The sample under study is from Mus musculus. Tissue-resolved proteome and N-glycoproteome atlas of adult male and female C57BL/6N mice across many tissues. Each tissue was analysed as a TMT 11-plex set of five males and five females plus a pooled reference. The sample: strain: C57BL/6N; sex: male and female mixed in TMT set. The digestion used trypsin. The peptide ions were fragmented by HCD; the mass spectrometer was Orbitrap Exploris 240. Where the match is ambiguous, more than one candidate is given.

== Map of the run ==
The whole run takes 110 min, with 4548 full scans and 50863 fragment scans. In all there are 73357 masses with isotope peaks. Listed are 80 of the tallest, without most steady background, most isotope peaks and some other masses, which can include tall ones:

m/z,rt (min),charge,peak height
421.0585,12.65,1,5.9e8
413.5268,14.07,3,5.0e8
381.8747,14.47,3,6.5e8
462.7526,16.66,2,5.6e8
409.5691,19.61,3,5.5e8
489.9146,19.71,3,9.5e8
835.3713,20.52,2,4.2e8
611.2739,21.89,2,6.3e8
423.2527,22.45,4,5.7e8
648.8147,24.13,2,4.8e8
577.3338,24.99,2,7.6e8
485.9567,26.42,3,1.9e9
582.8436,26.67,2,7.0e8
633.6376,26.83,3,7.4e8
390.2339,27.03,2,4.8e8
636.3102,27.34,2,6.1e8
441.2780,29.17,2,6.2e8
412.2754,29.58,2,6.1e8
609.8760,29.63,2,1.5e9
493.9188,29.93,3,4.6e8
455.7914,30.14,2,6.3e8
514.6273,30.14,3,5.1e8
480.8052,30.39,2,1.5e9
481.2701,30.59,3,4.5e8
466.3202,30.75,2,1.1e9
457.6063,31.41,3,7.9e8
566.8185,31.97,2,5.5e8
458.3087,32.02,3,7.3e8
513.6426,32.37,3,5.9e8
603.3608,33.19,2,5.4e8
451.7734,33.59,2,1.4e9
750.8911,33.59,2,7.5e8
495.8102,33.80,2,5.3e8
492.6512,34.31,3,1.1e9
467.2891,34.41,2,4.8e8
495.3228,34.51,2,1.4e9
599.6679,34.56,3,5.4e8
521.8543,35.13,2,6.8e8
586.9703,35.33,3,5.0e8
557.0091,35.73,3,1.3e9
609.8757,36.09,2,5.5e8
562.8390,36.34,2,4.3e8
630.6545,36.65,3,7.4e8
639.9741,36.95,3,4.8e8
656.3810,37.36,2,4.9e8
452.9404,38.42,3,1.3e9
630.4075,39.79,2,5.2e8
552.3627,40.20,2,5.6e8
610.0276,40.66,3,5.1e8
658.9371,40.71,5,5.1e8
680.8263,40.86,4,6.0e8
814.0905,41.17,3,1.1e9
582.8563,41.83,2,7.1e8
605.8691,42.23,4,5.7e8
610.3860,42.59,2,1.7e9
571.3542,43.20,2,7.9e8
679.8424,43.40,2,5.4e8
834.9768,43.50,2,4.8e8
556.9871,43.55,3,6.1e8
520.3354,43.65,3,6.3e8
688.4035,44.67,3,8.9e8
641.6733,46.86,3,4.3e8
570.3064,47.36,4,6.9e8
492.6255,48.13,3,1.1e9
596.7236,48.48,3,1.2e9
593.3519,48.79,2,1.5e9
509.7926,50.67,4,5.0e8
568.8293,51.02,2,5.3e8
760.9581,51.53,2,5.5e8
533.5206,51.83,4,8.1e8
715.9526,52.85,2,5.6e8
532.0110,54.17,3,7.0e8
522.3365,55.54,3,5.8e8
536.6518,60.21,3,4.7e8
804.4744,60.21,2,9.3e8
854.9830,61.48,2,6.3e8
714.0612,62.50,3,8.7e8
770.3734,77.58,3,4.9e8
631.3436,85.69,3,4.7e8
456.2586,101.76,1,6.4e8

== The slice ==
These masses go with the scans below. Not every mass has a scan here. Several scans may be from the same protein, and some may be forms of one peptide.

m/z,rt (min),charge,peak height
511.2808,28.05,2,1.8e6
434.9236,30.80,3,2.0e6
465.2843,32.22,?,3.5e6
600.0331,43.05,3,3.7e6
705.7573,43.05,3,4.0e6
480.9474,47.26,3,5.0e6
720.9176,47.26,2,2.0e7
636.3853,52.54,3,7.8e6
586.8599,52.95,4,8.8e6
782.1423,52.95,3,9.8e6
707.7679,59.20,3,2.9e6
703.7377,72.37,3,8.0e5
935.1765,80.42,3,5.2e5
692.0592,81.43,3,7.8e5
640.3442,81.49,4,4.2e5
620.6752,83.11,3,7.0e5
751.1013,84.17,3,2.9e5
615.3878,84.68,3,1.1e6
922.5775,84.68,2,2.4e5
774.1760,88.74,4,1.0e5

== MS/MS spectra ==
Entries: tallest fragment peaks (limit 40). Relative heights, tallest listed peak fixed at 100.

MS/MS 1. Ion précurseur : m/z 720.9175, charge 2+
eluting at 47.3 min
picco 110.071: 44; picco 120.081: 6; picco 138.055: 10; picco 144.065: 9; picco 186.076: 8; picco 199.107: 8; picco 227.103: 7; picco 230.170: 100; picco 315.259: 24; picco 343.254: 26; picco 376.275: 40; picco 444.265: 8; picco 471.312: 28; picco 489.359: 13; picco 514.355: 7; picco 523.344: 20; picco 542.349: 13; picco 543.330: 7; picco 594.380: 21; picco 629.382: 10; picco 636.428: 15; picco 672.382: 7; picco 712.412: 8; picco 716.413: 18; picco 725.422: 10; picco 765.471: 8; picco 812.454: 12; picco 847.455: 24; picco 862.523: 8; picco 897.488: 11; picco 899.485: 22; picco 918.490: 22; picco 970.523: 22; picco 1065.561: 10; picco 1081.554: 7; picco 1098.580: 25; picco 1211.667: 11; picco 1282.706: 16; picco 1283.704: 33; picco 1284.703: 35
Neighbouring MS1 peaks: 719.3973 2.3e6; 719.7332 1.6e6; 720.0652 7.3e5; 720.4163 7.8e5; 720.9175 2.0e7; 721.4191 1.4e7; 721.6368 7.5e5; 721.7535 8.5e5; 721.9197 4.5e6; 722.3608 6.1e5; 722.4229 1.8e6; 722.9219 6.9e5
Shortlist:
1) [+229.1629]-IQASSMAFK[+229.1629] [99%]
Identified fragments: immonium F (120.08) | intact tag (230.17) | a1+ (315.26) | b1+ (343.25) | y1+ (376.28) | b2+ (471.31) | a3+ (514.36) | y2+ (523.34) | b3+ (542.35) | y3+ (594.38) | b4+ (629.38) | b5+ (716.41) | y4+ (725.42) | y5+ (812.45) | b6+ (847.46) | y6+ (899.49) | b7+ (918.49) | y7+ (970.52) | b8+ (1065.56) | y8-NH3+ (1081.55) | y8+ (1098.58)

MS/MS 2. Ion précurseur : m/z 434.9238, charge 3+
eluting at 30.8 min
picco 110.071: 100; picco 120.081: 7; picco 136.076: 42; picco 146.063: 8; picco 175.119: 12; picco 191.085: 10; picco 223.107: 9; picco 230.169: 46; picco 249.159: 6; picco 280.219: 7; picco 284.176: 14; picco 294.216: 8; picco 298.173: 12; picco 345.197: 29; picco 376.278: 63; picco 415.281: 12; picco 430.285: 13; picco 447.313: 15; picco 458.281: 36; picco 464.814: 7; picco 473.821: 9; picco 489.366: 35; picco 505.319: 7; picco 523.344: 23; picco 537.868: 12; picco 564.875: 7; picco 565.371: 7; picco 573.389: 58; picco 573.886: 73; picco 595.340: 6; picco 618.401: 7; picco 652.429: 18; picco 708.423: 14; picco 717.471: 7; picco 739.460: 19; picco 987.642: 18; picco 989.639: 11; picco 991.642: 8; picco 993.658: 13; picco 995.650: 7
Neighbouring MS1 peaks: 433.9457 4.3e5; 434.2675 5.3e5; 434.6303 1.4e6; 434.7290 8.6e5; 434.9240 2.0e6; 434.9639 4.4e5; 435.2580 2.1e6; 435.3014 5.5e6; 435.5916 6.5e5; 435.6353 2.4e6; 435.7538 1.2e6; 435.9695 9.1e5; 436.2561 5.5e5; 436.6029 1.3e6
Shortlist:
1) [+229.1629]-DIHGQFK[+229.1629] [99%]
Identified fragments: immonium H (110.07) | immonium F (120.08) | intact tag (230.17) | b3++ (298.17) | b1+ (345.20) | y1+ (376.28) | a2+ (430.29) | b2+ (458.28) | y2+ (523.34) | b3+ (595.34) | y4+ (708.42)

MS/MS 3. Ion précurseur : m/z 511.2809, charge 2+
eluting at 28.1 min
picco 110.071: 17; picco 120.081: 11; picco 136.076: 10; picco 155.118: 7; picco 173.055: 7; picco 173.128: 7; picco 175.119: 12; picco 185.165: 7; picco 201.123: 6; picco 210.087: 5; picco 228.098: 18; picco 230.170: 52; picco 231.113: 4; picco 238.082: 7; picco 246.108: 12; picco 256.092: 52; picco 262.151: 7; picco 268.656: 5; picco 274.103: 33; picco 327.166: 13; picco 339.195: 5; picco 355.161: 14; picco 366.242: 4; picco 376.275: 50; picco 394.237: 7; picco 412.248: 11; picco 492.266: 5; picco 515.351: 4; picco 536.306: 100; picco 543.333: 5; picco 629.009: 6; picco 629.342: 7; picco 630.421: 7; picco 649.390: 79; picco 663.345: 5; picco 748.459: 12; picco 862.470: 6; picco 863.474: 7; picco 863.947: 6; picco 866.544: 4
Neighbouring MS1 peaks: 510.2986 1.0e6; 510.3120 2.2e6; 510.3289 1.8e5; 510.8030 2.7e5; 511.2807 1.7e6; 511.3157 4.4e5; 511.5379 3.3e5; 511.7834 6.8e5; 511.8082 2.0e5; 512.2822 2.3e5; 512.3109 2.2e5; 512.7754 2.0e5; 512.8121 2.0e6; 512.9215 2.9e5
Shortlist:
1) DGTVLC[+57.0215]K[+229.1629] [99%]
Identified fragments: b2+ (173.06) | int(TV-CO) (173.13) | int(TV) (201.12) | intact tag (230.17) | a3+ (246.11) | b3-H2O+ (256.09) | b3+ (274.10) | b4-H2O+ (355.16) | y1+ (376.28) | y2+ (536.31) | y3+ (649.39) | y4+ (748.46)

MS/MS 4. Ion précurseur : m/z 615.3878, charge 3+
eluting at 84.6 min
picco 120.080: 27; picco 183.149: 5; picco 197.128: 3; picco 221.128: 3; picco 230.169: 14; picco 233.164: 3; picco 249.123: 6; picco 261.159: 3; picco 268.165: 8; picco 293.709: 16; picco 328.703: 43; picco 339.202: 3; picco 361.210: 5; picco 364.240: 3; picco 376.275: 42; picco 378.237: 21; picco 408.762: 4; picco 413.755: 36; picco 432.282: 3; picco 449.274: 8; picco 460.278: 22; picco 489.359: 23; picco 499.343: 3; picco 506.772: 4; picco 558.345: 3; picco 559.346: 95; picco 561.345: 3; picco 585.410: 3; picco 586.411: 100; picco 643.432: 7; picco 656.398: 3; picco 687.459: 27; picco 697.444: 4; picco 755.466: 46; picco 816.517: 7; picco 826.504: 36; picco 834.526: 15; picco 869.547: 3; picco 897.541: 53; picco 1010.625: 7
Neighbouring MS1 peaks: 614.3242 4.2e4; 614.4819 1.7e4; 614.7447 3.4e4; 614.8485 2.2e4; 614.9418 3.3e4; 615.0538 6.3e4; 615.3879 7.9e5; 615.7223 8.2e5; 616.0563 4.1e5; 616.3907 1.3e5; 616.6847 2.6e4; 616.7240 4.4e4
Shortlist:
1) [+229.1629]-MVVPVAALFTPLK[+229.1629] [99%]
Identified fragments: immonium F (120.08) | int(VP) (197.13) | int(FT-CO) (221.13) | intact tag (230.17) | int(LF-CO) (233.16) | int(FT) (249.12) | int(LF) (261.16) | int(PVA) (268.17) | y3++ (293.71) | int(PVAA) (339.20) | b1+ (361.21) | y1+ (376.28) | y5-H2O++ (408.76) | a2+ (432.28) | b2+ (460.28) | y2+ (489.36) | b3+ (559.35) | y3+ (586.41) | b4+ (656.40) | y4+ (687.46) | b5+ (755.47) | y5-H2O+ (816.52) | b6+ (826.50) | y5+ (834.53) | a7+ (869.55) | b7+ (897.54) | b8+ (1010.63)

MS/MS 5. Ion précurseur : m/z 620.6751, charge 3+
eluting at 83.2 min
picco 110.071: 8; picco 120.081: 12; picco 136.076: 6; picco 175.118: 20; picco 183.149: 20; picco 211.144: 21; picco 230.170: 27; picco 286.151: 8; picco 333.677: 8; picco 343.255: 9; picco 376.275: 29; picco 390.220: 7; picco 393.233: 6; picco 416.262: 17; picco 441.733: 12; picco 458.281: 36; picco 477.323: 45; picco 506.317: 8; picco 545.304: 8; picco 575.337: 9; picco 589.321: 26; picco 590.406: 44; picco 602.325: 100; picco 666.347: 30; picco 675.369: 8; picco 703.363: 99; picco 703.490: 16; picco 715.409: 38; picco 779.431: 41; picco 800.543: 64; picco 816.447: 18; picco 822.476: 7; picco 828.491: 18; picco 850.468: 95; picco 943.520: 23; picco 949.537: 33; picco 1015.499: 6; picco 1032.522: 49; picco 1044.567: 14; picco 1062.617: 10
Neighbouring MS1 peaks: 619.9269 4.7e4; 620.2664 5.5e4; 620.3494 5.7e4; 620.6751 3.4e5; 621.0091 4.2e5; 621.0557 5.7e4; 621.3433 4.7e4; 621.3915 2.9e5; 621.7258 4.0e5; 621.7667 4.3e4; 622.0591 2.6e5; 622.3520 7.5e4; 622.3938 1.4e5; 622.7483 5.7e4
Shortlist:
1) [+229.1629]-IDMNLTDLLGELQR [99%]
Identified fragments: y1+ (175.12) | intact tag (230.17) | y2-NH3+ (286.15) | b1+ (343.26) | y3+ (416.26) | b2+ (458.28) | y4+ (545.30) | b3+ (589.32) | y5+ (602.33) | a4+ (675.37) | b4+ (703.36) | y6+ (715.41) | b5+ (816.45) | y7+ (828.49) | y8+ (943.52) | b7-NH3+ (1015.50) | b7+ (1032.52) | y9+ (1044.57)
Probable second peptide in the scan: [+229.1629]-YLC[+57.0215]LAVLPLITK[+229.1629]/3 at m/z 621.39, with y1+ (376.28) | y2+ (477.32) | b2+ (506.32) | y3+ (590.41) | b3+ (666.35) | y4+ (703.49) | b4+ (779.43) | y5+ (800.54) | b5+ (850.47) | b6+ (949.54) | b7+ (1062.62)

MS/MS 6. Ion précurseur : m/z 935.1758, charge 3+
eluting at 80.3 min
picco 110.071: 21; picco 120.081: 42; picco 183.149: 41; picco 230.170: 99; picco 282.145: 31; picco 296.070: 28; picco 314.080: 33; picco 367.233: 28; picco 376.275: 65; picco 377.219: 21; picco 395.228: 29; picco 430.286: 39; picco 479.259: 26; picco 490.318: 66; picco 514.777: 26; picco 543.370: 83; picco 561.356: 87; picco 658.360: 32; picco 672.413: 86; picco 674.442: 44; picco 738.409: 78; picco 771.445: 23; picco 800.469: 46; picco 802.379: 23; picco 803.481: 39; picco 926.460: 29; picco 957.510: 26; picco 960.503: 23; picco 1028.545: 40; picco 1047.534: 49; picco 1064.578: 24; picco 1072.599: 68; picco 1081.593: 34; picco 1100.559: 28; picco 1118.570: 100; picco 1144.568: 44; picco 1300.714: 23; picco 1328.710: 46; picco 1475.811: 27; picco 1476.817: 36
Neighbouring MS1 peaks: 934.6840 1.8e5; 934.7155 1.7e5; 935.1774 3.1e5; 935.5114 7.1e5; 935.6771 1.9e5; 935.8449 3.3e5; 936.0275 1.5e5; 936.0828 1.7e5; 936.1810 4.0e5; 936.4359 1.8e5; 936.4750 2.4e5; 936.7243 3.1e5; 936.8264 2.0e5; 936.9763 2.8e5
Shortlist:
1) [+229.1629]-SLIEQC[+57.0215]SAPLPPSIFMELANK[+229.1629] [99%]
Identified fragments: immonium F (120.08) | intact tag (230.17) | int(PPS) (282.15) | y1+ (376.28) | int(LPPS) (395.23) | b2+ (430.29) | y2+ (490.32) | b3+ (543.37) | y3+ (561.36) | b4+ (672.41) | y4+ (674.44) | y11++ (738.41) | b5+ (800.47) | y5+ (803.48) | b6+ (960.50) | b7+ (1047.53) | y7+ (1081.59) | b8-H2O+ (1100.56) | b8+ (1118.57) | a10+ (1300.71) | b10+ (1328.71) | y11+ (1475.81) | y11+ isotope (1476.82)

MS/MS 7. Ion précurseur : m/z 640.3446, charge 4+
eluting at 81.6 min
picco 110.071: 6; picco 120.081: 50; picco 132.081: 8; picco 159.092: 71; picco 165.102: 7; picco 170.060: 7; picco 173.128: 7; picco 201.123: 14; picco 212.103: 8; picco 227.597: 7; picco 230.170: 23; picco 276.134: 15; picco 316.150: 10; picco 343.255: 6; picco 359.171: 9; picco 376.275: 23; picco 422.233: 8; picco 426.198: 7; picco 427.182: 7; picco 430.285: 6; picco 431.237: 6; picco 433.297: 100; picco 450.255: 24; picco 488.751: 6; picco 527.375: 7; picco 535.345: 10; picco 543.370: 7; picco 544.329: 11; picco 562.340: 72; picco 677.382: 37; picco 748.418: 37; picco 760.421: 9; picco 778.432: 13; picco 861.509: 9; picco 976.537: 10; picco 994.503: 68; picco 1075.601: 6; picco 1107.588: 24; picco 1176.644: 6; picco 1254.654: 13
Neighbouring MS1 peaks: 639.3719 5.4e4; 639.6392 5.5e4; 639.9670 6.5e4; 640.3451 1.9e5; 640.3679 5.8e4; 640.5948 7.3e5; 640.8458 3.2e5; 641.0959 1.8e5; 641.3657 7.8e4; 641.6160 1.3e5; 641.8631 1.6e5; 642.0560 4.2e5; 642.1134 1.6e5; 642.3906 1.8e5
Shortlist:
1) [+229.1629]-YGINTTDIFQTVDLWEGK[+229.1629] [99%]
Identified fragments: immonium F (120.08) | immonium W (159.09) | int(TV-CO) (173.13) | int(TV) (201.12) | intact tag (230.17) | int(FQ) (276.13) | int(TVD) (316.15) | y1+ (376.28) | y2+ (433.30) | b2+ (450.26) | a3+ (535.35) | y3-H2O+ (544.33) | y3+ (562.34) | b4+ (677.38) | y4+ (748.42) | b5-H2O+ (760.42) | b5+ (778.43) | y5+ (861.51) | y6+ (976.54) | b7+ (994.50) | y7+ (1075.60) | b8+ (1107.59) | y8+ (1176.64) | b9+ (1254.65)

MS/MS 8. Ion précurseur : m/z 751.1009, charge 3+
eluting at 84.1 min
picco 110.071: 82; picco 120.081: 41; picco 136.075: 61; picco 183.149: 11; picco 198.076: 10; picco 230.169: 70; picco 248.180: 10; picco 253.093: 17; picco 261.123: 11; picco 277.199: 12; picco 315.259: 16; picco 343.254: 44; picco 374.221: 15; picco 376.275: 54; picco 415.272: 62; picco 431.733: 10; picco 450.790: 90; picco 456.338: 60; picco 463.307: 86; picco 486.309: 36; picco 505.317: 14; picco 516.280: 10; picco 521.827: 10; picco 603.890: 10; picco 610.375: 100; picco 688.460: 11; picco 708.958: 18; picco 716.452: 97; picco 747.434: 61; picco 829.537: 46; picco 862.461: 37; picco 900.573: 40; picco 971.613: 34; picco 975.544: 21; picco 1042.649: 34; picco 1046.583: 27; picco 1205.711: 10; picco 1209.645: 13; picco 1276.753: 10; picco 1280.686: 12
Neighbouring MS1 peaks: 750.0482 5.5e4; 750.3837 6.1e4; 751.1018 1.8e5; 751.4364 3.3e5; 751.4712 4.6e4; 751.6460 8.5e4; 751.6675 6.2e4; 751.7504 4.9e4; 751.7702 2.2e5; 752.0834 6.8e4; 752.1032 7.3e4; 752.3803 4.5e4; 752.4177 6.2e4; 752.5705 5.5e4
Shortlist:
1) [+229.1629]-ILPYLAAAYALDHFSK[+229.1629] [99%]
Identified fragments: immonium H (110.07) | immonium F (120.08) | immonium Y (136.08) | intact tag (230.17) | int(DH) (253.09) | int(PY) (261.12) | a1+ (315.26) | b1+ (343.25) | y4++ (374.22) | y1+ (376.28) | y5++ (431.73) | b2+ (456.34) | y2+ (463.31) | int(PYLAA) (516.28) | y3+ (610.38) | a4+ (688.46) | b4+ (716.45) | y4+ (747.43) | b5+ (829.54) | y5+ (862.46) | b6+ (900.57) | b7+ (971.61) | y6+ (975.54) | b8+ (1042.65) | y7+ (1046.58) | b9+ (1205.71) | y8+ (1209.65) | b10+ (1276.75) | y9+ (1280.69)

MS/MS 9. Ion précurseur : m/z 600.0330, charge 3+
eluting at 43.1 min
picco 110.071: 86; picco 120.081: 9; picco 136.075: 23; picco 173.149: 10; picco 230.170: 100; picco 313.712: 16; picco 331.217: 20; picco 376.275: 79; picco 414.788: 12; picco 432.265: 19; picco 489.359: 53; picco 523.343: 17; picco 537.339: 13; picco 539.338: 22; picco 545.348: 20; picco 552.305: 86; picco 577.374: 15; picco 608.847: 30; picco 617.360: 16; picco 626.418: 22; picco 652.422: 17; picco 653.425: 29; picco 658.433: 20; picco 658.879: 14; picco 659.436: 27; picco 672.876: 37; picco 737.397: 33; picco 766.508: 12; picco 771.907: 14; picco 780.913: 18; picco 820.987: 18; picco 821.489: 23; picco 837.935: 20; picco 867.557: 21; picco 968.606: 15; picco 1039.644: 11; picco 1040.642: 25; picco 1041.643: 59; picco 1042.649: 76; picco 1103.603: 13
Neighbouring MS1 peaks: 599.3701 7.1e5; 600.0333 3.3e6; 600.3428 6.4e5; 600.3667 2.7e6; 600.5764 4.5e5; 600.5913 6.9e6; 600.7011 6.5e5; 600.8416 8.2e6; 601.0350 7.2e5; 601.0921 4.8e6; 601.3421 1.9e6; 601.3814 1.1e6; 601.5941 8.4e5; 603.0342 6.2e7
Shortlist:
1) [+229.1629]-K[+229.1629]IQASSMAFK[+229.1629] [90%]
Identified fragments: immonium F (120.08) | intact tag (230.17) | y1+ (376.28) | b3++ (414.79) | y2+ (523.34) | b6++ (537.34)

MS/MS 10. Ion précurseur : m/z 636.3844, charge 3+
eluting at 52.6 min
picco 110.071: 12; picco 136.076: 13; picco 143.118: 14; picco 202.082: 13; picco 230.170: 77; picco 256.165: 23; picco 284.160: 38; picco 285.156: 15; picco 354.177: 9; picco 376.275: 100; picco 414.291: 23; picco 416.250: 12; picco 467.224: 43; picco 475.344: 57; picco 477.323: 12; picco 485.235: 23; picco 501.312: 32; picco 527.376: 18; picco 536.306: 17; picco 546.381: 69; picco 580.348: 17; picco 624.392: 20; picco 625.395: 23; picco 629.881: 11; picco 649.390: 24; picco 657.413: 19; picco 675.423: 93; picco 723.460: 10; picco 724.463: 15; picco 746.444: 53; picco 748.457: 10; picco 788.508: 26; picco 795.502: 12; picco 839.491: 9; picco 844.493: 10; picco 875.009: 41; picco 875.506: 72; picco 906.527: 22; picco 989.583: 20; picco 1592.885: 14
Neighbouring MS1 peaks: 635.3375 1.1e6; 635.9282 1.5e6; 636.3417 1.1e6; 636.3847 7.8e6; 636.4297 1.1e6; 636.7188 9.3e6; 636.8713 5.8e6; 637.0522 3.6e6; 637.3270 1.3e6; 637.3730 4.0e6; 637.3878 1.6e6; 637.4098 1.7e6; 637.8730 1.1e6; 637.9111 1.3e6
Against scan 3, the neutral mass is about 885.58 Da heavier. The peaks in common include scan 3's y1+, y2+, y3+ and y4+.
Shortlist:
1) [+229.1629]-WLK[+229.1629]DGTVLC[+57.0215]K[+229.1629] [99%]
Identified fragments: intact tag (230.17) | y1+ (376.28) | b1+ (416.25) | b4++ (501.31) | y2+ (536.31) | b6++ (580.35) | b7++ (629.88) | y3+ (649.39) | y9++ (746.44) | y4+ (748.46) | y6+ (906.53)

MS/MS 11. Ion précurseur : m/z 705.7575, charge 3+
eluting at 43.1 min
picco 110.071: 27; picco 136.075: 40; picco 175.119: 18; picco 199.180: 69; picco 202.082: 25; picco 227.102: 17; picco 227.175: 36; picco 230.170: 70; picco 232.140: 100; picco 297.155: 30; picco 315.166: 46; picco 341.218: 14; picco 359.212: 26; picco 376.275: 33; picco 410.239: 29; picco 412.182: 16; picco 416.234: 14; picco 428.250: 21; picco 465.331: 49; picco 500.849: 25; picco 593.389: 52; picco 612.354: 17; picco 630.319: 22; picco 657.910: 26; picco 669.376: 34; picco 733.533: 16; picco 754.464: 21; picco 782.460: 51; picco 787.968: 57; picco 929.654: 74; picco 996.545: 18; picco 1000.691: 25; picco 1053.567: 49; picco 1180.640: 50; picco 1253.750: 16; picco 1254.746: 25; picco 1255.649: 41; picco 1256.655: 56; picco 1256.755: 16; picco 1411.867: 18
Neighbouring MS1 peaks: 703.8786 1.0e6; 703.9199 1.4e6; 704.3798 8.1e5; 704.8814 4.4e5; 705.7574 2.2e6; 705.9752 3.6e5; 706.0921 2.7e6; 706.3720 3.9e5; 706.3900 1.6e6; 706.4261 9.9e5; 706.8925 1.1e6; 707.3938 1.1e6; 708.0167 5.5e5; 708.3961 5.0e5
Shortlist:
1) LINSLYPEGQAPVK[+229.1629]K[+229.1629] [99%]
Identified fragments: immonium Y (136.08) | a2+ (199.18) | int(NS) (202.08) | int(PE) (227.10) | b2+ (227.18) | intact tag (230.17) | int(QAP) (297.16) | int(INS) (315.17) | b3+ (341.22) | y1+ (376.28) | b4-H2O+ (410.24) | int(PEGQ) (412.18) | b4+ (428.25) | y4++ (465.33) | y5++ (500.85) | y7++ (593.39) | y8++ (657.91) | y2+ (733.53) | y10++ (787.97) | y4+ (929.65) | y5+ (1000.69) | y9+ (1411.87)

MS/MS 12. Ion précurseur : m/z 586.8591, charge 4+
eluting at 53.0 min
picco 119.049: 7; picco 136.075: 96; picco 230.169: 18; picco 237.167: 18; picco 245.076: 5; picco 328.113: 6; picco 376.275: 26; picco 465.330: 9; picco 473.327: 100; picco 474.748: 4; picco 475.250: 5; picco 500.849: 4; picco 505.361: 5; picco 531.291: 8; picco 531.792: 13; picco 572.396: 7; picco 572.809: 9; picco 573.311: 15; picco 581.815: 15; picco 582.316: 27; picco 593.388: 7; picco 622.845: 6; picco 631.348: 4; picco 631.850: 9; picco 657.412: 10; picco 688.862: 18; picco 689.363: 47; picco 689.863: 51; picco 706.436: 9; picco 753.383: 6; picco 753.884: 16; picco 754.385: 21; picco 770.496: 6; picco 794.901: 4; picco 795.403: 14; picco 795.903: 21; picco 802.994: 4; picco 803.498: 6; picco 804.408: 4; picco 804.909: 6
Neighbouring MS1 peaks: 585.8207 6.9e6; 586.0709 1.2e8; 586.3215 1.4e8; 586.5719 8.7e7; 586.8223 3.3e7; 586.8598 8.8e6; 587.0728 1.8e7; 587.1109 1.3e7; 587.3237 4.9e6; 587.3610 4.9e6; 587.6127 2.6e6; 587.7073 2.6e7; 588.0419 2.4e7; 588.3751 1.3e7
Relative to scan 11, this peptide measures about 229.16 Da heavier. The peaks in common include that scan's y1+, y4++, y5++ and y7++. Shifted by that mass: that scan's b4+ to 657.41.
Shortlist:
1) [+229.1629]-LINSLYPEGQAPVK[+229.1629]K[+229.1629] [99%]
Identified fragments: immonium Y (136.08) | intact tag (230.17) | y1+ (376.28) | y4++ (465.33) | y5++ (500.85) | y7++ (593.39) | b4+ (657.41) | y9++ (706.44) | b5+ (770.50)

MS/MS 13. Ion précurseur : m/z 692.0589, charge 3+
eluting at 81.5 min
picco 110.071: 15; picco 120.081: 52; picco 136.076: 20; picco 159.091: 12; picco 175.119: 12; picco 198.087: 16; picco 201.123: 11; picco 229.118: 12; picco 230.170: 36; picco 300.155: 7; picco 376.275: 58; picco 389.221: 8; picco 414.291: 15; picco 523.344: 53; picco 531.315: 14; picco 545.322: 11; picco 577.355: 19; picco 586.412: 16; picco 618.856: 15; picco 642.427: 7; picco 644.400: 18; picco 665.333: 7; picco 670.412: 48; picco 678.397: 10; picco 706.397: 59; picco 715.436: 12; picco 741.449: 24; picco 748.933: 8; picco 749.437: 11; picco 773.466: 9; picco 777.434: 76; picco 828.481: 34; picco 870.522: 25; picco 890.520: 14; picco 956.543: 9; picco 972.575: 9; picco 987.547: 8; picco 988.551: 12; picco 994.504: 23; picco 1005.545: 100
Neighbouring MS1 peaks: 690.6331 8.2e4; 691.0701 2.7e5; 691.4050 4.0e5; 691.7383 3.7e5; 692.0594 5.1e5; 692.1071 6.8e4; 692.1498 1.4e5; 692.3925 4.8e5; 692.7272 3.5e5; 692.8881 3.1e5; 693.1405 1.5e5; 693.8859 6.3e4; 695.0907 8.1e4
Shortlist:
1) [+229.1629]-ALYEALDLQSAFFK[+229.1629] [99%]
Identified fragments: immonium F (120.08) | immonium Y (136.08) | int(LD-CO) (201.12) | int(LD) (229.12) | intact tag (230.17) | int(ALD) (300.16) | y1+ (376.28) | b2+ (414.29) | y2+ (523.34) | b3+ (577.36) | y3+ (670.41) | a4+ (678.40) | b4+ (706.40) | y4+ (741.45) | a5+ (749.44) | b5+ (777.43) | y5+ (828.48) | b6+ (890.52) | y6+ (956.54) | b7+ (1005.55)
Probable second peptide in the scan: [+229.1629]-LGMIAGGTGITPMLQLIR/3 at m/z 691.07, with y1+ (175.12) | b3+ (531.32) | y5+ (642.43) | b4+ (644.40) | b5+ (715.44) | y6+ (773.47) | y7+ (870.52) | b9+ (987.55)

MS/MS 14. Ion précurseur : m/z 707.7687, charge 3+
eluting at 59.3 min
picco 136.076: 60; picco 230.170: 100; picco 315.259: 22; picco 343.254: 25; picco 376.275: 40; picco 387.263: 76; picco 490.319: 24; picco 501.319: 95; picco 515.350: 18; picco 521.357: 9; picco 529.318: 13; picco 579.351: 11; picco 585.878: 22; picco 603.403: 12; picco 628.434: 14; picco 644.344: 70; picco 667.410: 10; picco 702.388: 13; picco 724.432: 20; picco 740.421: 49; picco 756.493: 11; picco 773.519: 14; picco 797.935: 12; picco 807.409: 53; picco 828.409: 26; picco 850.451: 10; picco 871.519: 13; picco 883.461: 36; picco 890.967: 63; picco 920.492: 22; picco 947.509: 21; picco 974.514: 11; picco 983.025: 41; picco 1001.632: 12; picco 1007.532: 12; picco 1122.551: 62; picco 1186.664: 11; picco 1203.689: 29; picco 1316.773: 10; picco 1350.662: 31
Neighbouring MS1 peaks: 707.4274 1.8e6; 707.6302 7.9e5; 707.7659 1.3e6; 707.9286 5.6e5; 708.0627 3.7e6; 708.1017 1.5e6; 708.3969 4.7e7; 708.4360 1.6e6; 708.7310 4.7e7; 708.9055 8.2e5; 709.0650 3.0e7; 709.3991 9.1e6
Shortlist:
1) [+229.1629]-LK[+229.1629]EVLEYNALGGK[+229.1629] [99%]
Identified fragments: immonium Y (136.08) | intact tag (230.17) | a1+ (315.26) | b1+ (343.25) | y1+ (376.28) | y3+ (490.32) | b5++ (521.36) | b6++ (585.88) | y4+ (603.40) | b7++ (667.41) | y11-H2O++ (702.39) | b8++ (724.43)
Probable second peptide in the scan: [+229.1629]-IGEDYISDLDQLRK[+229.1629]/3 at m/z 708.40, with b3+ (529.32) | b4+ (644.34) | y4+ (773.52) | b5+ (807.41) | b6+ (920.49) | y6+ (1001.63) | b8+ (1122.55) | y8+ (1203.69) | y9+ (1316.77) | b10+ (1350.66)

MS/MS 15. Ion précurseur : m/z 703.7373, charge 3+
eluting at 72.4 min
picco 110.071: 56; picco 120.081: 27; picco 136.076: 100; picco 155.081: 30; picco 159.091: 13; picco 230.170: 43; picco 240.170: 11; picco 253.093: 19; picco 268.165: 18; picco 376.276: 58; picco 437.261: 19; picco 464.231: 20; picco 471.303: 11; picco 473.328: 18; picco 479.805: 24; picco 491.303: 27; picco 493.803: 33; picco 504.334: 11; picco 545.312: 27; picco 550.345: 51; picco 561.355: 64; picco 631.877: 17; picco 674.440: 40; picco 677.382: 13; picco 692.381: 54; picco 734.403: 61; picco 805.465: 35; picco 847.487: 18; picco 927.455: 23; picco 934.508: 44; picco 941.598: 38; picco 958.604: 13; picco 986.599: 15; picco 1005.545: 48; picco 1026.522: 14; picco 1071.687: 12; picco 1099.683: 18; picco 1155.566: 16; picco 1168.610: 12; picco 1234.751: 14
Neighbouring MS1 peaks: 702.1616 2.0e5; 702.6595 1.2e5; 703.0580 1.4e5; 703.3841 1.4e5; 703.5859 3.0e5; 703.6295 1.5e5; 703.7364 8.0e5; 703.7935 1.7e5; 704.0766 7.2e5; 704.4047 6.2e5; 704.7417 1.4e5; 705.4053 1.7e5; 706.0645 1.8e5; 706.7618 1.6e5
Shortlist:
1) [+229.1629]-TVDFLEAYPGILGQK[+229.1629] [99%]
Identified fragments: immonium F (120.08) | immonium Y (136.08) | int(PG) (155.08) | intact tag (230.17) | int(PGI) (268.17) | y1+ (376.28) | y7++ (471.30) | y2+ (504.33) | b3+ (545.31) | y3+ (561.36) | y4+ (674.44) | b4+ (692.38) | b5+ (805.47) | b6+ (934.51) | y7+ (941.60) | b7+ (1005.55) | b8+ (1168.61)

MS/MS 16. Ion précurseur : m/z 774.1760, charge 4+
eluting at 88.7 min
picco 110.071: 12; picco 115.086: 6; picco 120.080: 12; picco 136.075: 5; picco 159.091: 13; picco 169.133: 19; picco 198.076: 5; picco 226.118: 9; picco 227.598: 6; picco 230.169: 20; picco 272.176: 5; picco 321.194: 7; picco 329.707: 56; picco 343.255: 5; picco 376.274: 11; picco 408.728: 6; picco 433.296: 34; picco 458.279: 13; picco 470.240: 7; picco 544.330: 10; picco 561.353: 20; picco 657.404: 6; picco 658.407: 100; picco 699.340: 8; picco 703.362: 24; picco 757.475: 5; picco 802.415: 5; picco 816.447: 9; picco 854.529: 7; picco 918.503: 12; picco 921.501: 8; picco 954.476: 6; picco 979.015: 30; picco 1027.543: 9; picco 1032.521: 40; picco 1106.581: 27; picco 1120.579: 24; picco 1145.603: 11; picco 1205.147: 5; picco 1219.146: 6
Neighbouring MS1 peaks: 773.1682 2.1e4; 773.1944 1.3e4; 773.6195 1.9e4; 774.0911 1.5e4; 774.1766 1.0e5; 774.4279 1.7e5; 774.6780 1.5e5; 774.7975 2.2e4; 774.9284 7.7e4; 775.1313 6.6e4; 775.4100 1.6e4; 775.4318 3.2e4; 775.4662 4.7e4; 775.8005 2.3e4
Against scan 5, this peptide measures about 1233.67 Da heavier. Recurring here: scan 5's b1+, b2+, b4+, b5+ and b7+.
Shortlist:
1) [+229.1629]-IDMNLTDLLGELQRDPWPVPQGK[+229.1629] [99%]
Identified fragments: immonium W (159.09) | int(PQ) (226.12) | intact tag (230.17) | y4-NH3++ (321.19) | y4++ (329.71) | b1+ (343.26) | y1+ (376.27) | y2+ (433.30) | b2+ (458.28) | y3-NH3+ (544.33) | y3+ (561.35) | y4+ (658.41) | b4+ (703.36) | y5+ (757.48) | b5+ (816.45) | y6+ (854.53) | y14++ (918.50) | b14++ (921.50) | b15++ (979.02) | b16++ (1027.54) | b7+ (1032.52) | b17++ (1120.58) | b8+ (1145.60)

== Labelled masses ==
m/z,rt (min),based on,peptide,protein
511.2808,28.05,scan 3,DGTVLC[+57.0215]K[+229.1629],Tagln2 (or a close relative)
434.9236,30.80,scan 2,[+229.1629]-DIHGQFK[+229.1629],Sec23a
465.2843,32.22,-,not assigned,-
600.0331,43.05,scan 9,[+229.1629]-K[+229.1629]IQASSMAFK[+229.1629],Tagln2
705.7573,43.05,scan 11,LINSLYPEGQAPVK[+229.1629]K[+229.1629],Tagln2
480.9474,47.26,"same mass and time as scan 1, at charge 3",[+229.1629]-IQASSMAFK[+229.1629],Tagln2
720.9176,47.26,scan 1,[+229.1629]-IQASSMAFK[+229.1629],Tagln2
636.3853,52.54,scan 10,[+229.1629]-WLK[+229.1629]DGTVLC[+57.0215]K[+229.1629],Tagln2
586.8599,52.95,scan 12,[+229.1629]-LINSLYPEGQAPVK[+229.1629]K[+229.1629],Tagln2
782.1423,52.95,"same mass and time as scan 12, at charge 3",[+229.1629]-LINSLYPEGQAPVK[+229.1629]K[+229.1629],Tagln2
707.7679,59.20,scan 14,[+229.1629]-LK[+229.1629]EVLEYNALGGK[+229.1629],Fdps
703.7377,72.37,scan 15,[+229.1629]-TVDFLEAYPGILGQK[+229.1629],Acox3
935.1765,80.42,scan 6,[+229.1629]-SLIEQC[+57.0215]SAPLPPSIFMELANK[+229.1629],Fdps
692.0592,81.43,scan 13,[+229.1629]-ALYEALDLQSAFFK[+229.1629],Fdps
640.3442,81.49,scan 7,[+229.1629]-YGINTTDIFQTVDLWEGK[+229.1629],Tagln2
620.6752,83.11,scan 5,[+229.1629]-IDMNLTDLLGELQR,Sec23a (or a close relative)
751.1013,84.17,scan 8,[+229.1629]-ILPYLAAAYALDHFSK[+229.1629],Acox3
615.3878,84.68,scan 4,[+229.1629]-MVVPVAALFTPLK[+229.1629],Sec23a
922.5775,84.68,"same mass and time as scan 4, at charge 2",[+229.1629]-MVVPVAALFTPLK[+229.1629],Sec23a
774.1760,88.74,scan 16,[+229.1629]-IDMNLTDLLGELQRDPWPVPQGK[+229.1629],Sec23a

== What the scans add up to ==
- Scans 1, 3, 7, 9, 10, 11 and 12: 6 peptides of Transgelin-2 (Tagln2, Q9WVA4). These scans cover residues 55-88 and 103-120 of its 199 residues. 1 of the peptides could also come from a close relative.
- Scans 2, 4, 5 and 16: 4 peptides of Protein transport protein Sec23A (Sec23a, Q01405). These scans cover residues 34-46, 236-258 and 393-399 of its 765 residues. 1 of the peptides could also come from a close relative.
- Scans 6, 13 and 14: 3 peptides of Farnesyl pyrophosphate synthase (Fdps, Q920E5). These scans cover residues 45-57, 303-316 and 327-347 of its 353 residues.
- Scans 8 and 15: 2 peptides of Peroxisomal acyl-coenzyme A oxidase 3 (Acox3, Q9EPL9). These scans cover residues 356-371 and 485-499 of its 700 residues.